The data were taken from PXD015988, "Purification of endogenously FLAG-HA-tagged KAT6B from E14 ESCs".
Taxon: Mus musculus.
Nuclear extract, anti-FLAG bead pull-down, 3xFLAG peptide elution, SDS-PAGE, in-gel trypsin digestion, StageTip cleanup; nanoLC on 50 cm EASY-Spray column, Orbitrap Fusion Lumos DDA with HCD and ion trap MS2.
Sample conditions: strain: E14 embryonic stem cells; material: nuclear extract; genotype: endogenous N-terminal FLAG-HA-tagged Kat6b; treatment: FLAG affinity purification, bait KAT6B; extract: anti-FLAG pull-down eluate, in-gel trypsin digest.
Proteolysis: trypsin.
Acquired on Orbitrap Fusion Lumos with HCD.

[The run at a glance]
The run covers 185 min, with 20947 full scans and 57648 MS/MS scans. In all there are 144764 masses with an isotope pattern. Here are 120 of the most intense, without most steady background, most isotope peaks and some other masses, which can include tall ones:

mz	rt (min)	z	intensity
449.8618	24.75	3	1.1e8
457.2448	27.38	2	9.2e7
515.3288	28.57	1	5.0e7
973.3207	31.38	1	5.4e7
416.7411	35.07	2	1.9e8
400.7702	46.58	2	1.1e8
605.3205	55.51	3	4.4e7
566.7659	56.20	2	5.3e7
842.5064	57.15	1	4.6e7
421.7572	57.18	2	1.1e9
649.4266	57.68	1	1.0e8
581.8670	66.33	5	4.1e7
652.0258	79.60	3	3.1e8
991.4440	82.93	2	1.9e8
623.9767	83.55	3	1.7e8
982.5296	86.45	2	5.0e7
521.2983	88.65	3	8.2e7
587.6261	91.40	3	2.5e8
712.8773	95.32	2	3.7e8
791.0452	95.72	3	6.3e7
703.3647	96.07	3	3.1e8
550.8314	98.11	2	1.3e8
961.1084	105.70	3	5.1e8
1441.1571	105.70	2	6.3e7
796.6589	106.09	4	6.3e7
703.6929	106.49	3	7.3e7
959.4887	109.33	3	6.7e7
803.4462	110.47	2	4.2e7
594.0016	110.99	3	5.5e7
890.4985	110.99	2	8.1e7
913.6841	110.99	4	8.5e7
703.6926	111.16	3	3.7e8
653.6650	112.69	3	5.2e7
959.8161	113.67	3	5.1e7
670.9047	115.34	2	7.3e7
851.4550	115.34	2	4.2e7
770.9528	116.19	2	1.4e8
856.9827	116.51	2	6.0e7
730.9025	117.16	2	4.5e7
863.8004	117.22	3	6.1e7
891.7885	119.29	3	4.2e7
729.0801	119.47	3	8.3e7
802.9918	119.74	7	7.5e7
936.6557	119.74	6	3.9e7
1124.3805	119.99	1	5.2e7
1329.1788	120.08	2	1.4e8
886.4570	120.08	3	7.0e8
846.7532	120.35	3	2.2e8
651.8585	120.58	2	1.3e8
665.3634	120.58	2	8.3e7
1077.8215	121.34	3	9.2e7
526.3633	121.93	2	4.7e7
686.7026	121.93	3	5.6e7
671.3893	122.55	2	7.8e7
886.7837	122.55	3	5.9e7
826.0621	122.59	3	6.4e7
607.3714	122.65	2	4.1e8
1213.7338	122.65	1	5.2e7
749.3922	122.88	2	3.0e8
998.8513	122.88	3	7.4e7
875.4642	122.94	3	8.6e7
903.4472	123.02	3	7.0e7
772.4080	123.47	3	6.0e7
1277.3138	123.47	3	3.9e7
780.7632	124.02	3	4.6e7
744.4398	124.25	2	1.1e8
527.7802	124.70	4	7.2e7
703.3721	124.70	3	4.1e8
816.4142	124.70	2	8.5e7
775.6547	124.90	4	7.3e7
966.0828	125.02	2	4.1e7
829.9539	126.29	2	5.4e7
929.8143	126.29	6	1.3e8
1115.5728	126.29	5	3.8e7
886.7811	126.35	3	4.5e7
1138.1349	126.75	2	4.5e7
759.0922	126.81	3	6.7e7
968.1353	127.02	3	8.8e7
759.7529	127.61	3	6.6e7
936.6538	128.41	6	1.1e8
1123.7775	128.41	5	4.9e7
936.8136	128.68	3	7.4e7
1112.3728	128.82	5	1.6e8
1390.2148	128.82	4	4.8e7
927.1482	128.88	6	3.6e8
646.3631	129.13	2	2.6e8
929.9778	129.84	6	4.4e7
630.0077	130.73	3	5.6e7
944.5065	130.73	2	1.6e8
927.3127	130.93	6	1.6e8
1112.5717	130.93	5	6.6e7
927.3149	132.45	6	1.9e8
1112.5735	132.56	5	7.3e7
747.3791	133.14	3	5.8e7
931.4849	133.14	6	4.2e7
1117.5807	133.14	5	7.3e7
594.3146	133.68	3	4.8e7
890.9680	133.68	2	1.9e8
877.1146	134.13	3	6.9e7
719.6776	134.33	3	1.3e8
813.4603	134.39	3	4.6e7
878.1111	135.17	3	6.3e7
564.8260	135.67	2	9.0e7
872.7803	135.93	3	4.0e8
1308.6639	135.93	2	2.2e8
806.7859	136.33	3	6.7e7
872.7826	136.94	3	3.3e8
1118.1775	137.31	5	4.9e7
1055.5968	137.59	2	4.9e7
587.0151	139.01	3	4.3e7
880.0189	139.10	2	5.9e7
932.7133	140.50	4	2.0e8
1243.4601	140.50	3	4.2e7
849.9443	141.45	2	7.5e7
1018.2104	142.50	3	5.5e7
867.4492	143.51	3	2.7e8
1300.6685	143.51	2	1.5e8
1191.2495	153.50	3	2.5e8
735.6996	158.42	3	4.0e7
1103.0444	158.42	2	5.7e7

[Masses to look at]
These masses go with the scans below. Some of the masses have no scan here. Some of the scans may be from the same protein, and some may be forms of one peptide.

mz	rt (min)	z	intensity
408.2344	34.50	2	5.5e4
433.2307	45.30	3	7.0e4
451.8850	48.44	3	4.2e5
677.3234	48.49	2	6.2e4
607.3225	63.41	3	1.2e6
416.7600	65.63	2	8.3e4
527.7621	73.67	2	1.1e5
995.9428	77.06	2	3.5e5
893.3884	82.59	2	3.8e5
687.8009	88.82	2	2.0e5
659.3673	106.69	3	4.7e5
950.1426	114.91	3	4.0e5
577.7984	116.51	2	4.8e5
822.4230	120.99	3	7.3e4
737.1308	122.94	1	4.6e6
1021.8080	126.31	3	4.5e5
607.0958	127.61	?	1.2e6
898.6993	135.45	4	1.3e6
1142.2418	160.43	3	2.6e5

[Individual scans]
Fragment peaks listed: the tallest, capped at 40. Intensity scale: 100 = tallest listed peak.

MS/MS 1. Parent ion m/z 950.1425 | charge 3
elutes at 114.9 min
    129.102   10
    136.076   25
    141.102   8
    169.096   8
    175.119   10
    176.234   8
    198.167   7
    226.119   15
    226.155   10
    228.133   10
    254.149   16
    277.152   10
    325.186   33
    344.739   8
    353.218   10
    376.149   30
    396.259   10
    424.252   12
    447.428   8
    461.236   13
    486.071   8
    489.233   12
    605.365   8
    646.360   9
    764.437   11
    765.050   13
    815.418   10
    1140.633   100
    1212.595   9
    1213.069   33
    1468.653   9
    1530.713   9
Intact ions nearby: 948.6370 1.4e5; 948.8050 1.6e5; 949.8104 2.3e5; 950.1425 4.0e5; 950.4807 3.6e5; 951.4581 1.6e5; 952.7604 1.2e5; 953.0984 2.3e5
Likeliest peptide: APGVVPVFDAHNLSVGSDYYIQLEEK via the M+1 peak (prob. 50%); alternatively APGVVPVFDAHN[+0.9840]LSVGSDYYIQLEEK (prob. 10%)
The extra dalton could be deamidation or an isotope peak.
Explained peaks (best match):
129.102  y1-H2O
136.076  imm(Y)
141.102  a2
169.096  b2
226.119  b3
254.149  PGV internal
325.186  b4
353.218  PGVV internal
396.259  a5
424.252  b5
815.418  b17-H2O++
1212.595  y21++
1530.713  y13

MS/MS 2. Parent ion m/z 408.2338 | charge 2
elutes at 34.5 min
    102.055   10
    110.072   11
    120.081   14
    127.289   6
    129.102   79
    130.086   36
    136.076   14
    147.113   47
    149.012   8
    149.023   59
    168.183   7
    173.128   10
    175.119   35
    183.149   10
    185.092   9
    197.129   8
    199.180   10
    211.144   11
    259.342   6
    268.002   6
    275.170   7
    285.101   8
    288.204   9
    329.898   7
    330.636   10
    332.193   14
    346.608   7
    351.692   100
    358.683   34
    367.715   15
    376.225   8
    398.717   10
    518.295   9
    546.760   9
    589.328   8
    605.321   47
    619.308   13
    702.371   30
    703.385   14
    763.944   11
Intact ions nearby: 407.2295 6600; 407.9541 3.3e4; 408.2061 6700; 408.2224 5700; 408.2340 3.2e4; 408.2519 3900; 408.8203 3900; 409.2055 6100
Likeliest peptide: LPSSVGQK (prob. 99%)
Explained peaks:
129.102  y1-H2O
130.086  y1-NH3
147.113  y1
183.149  a2
185.092  PS internal
211.144  b2
275.170  y2
332.193  y3
351.692  y7++
518.295  y5
605.321  y6
702.371  y7

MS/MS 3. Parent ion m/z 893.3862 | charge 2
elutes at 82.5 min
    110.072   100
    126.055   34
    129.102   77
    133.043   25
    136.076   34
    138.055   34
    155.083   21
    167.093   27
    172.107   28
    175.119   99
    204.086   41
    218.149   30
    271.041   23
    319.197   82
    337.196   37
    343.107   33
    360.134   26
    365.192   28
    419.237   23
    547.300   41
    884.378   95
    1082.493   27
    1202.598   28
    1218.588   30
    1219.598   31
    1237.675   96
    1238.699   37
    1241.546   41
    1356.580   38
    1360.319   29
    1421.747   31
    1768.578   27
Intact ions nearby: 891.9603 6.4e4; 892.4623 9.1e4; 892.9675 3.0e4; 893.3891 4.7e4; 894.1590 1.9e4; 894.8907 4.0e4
Likeliest peptide: QAC[+57.0215]ANC[+57.0215]EYELQMLR (prob. 75%)
Explained peaks:
133.043  imm(C(cam))
136.076  imm(Y)
172.107  a2
175.119  y1
343.107  b3-NH3
360.134  b3
419.237  y3
547.300  y4
884.378  precursor-H2O++
1241.546  y9

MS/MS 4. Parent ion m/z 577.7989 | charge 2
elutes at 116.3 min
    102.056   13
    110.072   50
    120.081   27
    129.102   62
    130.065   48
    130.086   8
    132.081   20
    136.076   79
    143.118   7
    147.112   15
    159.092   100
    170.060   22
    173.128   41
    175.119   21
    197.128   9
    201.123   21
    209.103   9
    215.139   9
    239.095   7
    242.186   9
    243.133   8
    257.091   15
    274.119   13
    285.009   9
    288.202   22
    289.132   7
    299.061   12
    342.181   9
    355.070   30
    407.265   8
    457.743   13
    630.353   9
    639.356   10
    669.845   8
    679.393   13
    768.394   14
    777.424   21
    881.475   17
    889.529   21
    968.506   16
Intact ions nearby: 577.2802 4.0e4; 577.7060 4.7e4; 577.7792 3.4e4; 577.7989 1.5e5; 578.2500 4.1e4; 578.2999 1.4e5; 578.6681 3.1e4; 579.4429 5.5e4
Likeliest peptide: WSLETMFLK (prob. 99%)
Explained peaks:
102.056  imm(E)
120.081  imm(F)
129.102  y1-H2O
130.086  y1-NH3
147.112  y1
159.092  imm(W)
242.186  y2-H2O
274.119  b2
407.265  y3
639.356  y5
768.394  y6
881.475  y7
968.506  y8

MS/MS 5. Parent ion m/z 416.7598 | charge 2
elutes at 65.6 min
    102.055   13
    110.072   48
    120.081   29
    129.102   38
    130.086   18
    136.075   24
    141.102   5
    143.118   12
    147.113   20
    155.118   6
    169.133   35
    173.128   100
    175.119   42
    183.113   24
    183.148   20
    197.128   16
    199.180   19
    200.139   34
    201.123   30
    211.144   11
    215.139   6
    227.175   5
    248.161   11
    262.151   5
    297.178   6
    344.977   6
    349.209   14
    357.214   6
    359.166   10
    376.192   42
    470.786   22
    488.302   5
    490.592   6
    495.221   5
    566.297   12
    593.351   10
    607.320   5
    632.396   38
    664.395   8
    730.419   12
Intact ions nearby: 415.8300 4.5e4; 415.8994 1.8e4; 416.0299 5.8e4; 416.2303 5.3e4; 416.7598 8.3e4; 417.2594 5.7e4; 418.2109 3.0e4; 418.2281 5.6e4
Likeliest peptide: SLGLLTTK (prob. 98%)
Explained peaks:
129.102  y1-H2O
130.086  y1-NH3
147.113  y1
173.128  a2
183.113  b2-H2O
201.123  b2
248.161  y2
349.209  y3
632.396  y6

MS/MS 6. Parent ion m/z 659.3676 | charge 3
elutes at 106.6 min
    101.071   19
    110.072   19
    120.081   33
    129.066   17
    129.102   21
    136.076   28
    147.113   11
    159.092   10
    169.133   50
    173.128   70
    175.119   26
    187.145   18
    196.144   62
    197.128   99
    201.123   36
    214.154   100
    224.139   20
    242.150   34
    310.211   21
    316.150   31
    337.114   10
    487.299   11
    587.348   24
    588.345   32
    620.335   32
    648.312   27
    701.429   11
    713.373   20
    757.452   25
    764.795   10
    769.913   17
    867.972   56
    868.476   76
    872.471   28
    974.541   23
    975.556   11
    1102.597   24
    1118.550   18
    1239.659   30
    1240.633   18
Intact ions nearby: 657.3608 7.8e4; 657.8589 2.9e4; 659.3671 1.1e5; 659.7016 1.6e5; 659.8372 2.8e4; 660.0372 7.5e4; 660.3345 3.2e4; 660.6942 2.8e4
Likeliest peptide: QLPVLWHQC[+57.0215]LLTLAQR (prob. 99%)
Explained peaks:
101.071  a1
110.072  imm(H)
159.092  imm(W)
175.119  y1
214.154  a2
224.139  b2-H2O
242.150  b2
310.211  LPV internal
487.299  y4
588.345  y5
620.335  y10++
701.429  y6
713.373  y11++
769.913  y12++
867.972  y14++
868.476  y14++ iso1
974.541  y8
1102.597  y9
1239.659  y10

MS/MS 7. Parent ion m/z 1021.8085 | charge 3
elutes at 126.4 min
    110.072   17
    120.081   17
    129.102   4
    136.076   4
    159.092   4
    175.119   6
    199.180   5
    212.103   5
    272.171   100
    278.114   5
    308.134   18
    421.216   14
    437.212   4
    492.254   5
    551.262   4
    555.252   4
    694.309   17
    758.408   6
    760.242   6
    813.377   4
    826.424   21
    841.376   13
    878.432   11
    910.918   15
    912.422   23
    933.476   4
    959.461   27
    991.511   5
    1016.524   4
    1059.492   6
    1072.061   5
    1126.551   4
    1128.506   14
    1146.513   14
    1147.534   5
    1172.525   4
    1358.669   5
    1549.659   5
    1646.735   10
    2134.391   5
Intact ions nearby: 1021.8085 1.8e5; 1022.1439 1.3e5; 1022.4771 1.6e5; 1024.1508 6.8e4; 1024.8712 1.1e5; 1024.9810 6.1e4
Likeliest peptide: [+42.0106]-AGHLASDFAFSPPPGGGDGSAGLEPGWVDPR (prob. 90%)
Explained peaks:
110.072  imm(H)
120.081  imm(F)
159.092  imm(W)
175.119  y1
212.103  PGG internal
272.171  y2
308.134  b3
421.216  b4
492.254  b5
555.252  PGWVD internal
694.309  b7
826.424  y7
841.376  b8
910.918  y19++
912.422  b9
959.461  y20++
1059.492  b10
1128.506  b11-H2O
1146.513  b11

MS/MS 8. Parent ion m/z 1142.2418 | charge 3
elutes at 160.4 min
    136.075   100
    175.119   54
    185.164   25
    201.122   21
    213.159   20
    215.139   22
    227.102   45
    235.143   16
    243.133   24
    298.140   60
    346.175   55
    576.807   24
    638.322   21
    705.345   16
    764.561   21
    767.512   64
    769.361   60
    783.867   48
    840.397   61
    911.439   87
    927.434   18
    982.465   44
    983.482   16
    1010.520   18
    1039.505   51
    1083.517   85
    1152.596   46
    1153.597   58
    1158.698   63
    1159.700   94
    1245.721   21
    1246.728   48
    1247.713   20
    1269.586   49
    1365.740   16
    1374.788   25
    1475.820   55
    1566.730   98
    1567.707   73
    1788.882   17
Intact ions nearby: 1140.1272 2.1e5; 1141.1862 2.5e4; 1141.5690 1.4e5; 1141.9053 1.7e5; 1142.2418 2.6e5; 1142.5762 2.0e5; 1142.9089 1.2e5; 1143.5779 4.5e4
Likeliest peptide: VIPALSNWEQILYVTEPEAWTAAAMYQATR via the M+2 peak (prob. 85%)
Explained peaks:
136.075  imm(Y)
175.119  y1
185.164  a2
201.122  LS internal
213.159  b2
227.102  EP internal
298.140  PEA internal
638.322  y5
769.361  y6
783.867  y14++
840.397  y7
911.439  y8
982.465  y9
1010.520  b9
1083.517  y10
1269.586  y11
1566.730  y14

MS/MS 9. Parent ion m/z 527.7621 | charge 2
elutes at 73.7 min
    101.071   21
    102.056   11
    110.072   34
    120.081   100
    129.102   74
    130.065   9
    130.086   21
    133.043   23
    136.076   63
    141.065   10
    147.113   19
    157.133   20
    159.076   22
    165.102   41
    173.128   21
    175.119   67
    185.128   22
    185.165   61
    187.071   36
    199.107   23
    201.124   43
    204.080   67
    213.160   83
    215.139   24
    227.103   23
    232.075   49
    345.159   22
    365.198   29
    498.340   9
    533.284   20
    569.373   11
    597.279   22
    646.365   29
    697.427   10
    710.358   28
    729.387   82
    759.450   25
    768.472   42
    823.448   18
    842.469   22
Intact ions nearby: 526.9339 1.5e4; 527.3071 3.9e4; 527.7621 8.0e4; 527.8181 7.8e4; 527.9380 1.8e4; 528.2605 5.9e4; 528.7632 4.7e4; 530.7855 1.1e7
Likeliest peptide: C[+57.0215]AILM[+15.9949]FQR (prob. 99%)
Explained peaks:
101.071  imm(Q)
120.081  imm(F)
133.043  a1
175.119  y1
204.080  a2
232.075  b2
345.159  b3
533.284  y4-CH4SO
597.279  y4
646.365  y5-CH4SO
710.358  y5
759.450  y6-CH4SO
823.448  y6

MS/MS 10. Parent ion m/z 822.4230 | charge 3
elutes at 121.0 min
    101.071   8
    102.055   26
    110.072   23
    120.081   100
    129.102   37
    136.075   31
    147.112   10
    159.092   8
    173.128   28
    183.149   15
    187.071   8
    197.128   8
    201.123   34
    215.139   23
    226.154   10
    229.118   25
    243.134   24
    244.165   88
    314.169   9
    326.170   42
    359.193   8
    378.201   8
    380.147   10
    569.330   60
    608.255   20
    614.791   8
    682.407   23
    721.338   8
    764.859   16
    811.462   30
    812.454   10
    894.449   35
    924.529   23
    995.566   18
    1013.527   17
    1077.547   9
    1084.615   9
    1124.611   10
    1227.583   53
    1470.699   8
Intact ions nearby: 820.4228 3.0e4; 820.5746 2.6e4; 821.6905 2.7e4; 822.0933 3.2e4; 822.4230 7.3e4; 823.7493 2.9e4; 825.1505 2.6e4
Likeliest peptide: IREYFGQFGEIEAIELPIDPK via the M+1 peak (prob. 75%)
Explained peaks:
101.071  imm(Q)
102.055  imm(E)
120.081  imm(F)
129.102  y1-H2O
136.075  imm(Y)
147.112  y1
187.071  GE internal
201.123  ID-CO internal
215.139  EI-CO internal
226.154  y2-H2O
229.118  ID internal
243.134  EI internal
244.165  y2
314.169  IEA internal
326.170  PID internal
359.193  y3
569.330  y5
682.407  y6
811.462  y7
894.449  b7
924.529  y8
995.566  y9
1124.611  y10
1227.583  b10

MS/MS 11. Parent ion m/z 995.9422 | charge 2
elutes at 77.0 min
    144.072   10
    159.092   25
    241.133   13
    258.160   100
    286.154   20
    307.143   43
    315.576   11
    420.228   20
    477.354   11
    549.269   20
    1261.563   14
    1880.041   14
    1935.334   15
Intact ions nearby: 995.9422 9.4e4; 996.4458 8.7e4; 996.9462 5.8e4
Likeliest peptide: WVEEADNNENLQEIC[+57.0215]K (prob. 90%)
Explained peaks:
159.092  imm(W)
258.160  a2
286.154  b2
307.143  y2
420.228  y3
549.269  y4

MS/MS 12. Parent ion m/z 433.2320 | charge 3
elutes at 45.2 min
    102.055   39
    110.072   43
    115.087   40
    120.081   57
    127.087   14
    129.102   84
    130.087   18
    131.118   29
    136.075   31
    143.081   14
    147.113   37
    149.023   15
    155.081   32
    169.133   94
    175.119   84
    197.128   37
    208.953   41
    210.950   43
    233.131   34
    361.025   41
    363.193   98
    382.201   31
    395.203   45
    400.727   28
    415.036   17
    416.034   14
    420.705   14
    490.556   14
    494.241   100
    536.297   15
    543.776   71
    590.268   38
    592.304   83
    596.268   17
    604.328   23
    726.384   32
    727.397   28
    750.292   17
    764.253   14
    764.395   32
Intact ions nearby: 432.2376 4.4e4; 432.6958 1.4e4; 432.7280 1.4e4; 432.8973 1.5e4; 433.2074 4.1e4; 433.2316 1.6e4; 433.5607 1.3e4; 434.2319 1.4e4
Likeliest peptide: IPVFDAGHERR via the M+1 peak (prob. 99%)
Explained peaks:
102.055  imm(E)
110.072  imm(H)
120.081  imm(F)
175.119  y1
363.193  y6++
395.203  y10+++
420.705  y7++
494.241  y8++
543.776  y9++
592.304  y10++

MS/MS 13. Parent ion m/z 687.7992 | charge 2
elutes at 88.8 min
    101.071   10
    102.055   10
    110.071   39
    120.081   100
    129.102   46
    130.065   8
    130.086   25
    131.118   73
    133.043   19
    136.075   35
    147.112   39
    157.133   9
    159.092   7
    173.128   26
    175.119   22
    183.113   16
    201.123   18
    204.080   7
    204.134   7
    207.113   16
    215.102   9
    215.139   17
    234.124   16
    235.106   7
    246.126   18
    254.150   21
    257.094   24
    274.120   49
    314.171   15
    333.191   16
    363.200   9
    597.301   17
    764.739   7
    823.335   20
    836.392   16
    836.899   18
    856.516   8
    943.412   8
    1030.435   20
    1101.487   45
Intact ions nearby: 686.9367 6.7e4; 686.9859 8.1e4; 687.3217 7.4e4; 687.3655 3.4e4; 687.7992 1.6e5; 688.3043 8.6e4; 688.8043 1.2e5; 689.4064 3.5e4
Likeliest peptide: LC[+57.0215]ASC[+57.0215]WTYWK (prob. 99%)
Explained peaks:
129.102  y1-H2O
130.086  y1-NH3
133.043  imm(C(cam))
136.075  imm(Y)
147.112  y1
159.092  imm(W)
246.126  a2
274.120  b2
333.191  y2
597.301  y4
943.412  y6
1030.435  y7
1101.487  y8

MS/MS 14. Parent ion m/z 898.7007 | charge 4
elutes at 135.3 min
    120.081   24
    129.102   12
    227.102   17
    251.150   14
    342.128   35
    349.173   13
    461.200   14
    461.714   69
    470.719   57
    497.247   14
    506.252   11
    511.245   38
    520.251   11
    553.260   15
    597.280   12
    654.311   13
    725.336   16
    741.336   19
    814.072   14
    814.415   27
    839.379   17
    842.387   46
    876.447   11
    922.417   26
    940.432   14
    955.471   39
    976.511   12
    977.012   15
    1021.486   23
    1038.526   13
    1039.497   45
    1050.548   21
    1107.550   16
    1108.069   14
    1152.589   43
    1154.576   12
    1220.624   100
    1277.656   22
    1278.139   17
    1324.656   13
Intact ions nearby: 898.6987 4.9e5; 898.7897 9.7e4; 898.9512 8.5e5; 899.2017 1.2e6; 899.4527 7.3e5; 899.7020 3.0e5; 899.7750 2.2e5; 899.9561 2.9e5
Likeliest peptide: IHC[+57.0215]SVQNTVIPEDFSIADKIQQILTSTGFSDK (prob. 99%)
Explained peaks:
120.081  imm(F)
129.102  y1-H2O
227.102  PE internal
251.150  b2
342.128  PED internal
349.173  y3
461.714  b8-H2O++
470.719  b8++
511.245  b9-H2O++
520.251  b9++
553.260  y5
597.280  b5
654.311  y6
725.336  b6
741.336  y7
814.072  y22+++
839.379  b7
842.387  y8
876.447  y16++
922.417  b8-H2O
940.432  b8
955.471  y9
976.511  y18++
977.012  y18++ iso1
1021.486  b9-H2O
1039.497  b9
1050.548  y10-H2O
1107.550  y20++
1152.589  b10
1220.624  y22++
1324.656  y12

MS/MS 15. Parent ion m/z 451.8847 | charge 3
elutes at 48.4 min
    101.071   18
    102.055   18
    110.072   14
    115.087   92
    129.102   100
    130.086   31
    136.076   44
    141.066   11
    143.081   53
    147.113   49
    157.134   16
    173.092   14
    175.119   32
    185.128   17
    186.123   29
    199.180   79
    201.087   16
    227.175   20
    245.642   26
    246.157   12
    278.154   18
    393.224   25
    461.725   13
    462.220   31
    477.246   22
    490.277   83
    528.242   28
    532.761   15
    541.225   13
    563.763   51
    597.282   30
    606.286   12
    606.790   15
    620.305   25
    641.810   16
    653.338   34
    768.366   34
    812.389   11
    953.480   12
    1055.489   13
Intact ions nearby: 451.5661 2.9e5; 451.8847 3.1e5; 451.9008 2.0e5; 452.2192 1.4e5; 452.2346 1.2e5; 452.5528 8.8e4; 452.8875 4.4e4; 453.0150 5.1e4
Likeliest peptide: AAEEGKDYPFAR (prob. 99%)
Explained peaks:
102.055  imm(E)
115.087  a2
136.076  imm(Y)
143.081  b2
173.092  AE-CO internal
175.119  y1
186.123  GK internal
201.087  AE internal
245.642  y4++
246.157  y2
393.224  y3
477.246  y8++
490.277  y4
532.761  y9-H2O++
597.282  y10-H2O++
606.286  y10++
606.790  y10++ iso1
641.810  y11++
653.338  y5
768.366  y6
953.480  y8

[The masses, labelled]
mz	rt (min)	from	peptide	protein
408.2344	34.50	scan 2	LPSSVGQK	Dmap1
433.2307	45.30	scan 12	IPVFDAGHERR via the M+1 peak	Dmap1
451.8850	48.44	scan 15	AAEEGKDYPFAR	Dmap1
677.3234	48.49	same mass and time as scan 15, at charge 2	AAEEGKDYPFAR	Dmap1
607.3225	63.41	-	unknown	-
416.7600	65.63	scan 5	SLGLLTTK	E2f4 (or a close relative)
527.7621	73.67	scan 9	C[+57.0215]AILM[+15.9949]FQR	Dimt1
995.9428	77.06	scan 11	WVEEADNNENLQEIC[+57.0215]K	Pou5f1
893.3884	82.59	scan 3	QAC[+57.0215]ANC[+57.0215]EYELQMLR (uncertain)	Dmap1, if the peptide is right
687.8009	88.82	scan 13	LC[+57.0215]ASC[+57.0215]WTYWK	Mta1
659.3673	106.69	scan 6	QLPVLWHQC[+57.0215]LLTLAQR	Bysl
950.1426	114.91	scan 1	APGVVPVFDAHNLSVGSDYYIQLEEK via the M+1 peak (only a guess)	Lmtk2, if the peptide is right
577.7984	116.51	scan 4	WSLETMFLK	Pou5f1
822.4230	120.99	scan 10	IREYFGQFGEIEAIELPIDPK via the M+1 peak (uncertain)	Hnrnpab, if the peptide is right
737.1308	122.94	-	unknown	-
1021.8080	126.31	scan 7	[+42.0106]-AGHLASDFAFSPPPGGGDGSAGLEPGWVDPR	Pou5f1
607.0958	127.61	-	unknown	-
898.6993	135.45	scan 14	IHC[+57.0215]SVQNTVIPEDFSIADKIQQILTSTGFSDK	Dimt1
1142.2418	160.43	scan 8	VIPALSNWEQILYVTEPEAWTAAAMYQATR via the M+2 peak	Bysl

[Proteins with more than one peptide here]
- Scans 2, 12 and 15: 3 peptides of DNA methyltransferase 1-associated protein 1 (Dmap1, Q9JI44). These scans cover residues 117-128, 215-225 and 329-336 of its 468 residues. Scan 3 may belong here too.
- Scans 4, 7 and 11: 3 peptides of POU domain, class 5, transcription factor 1 (Pou5f1, P20263). These scans cover residues 2-32, 200-215 and 236-244 of its 352 residues.
- Scans 6 and 8: 2 peptides of Bystin (Bysl, O54825). These scans cover residues 205-234 and 372-387 of its 436 residues.
- Scans 9 and 14: 2 peptides of Dimethyladenosine transferase (Dimt1, Q9D0D4). These scans cover residues 150-157 and 257-288 of its 313 residues.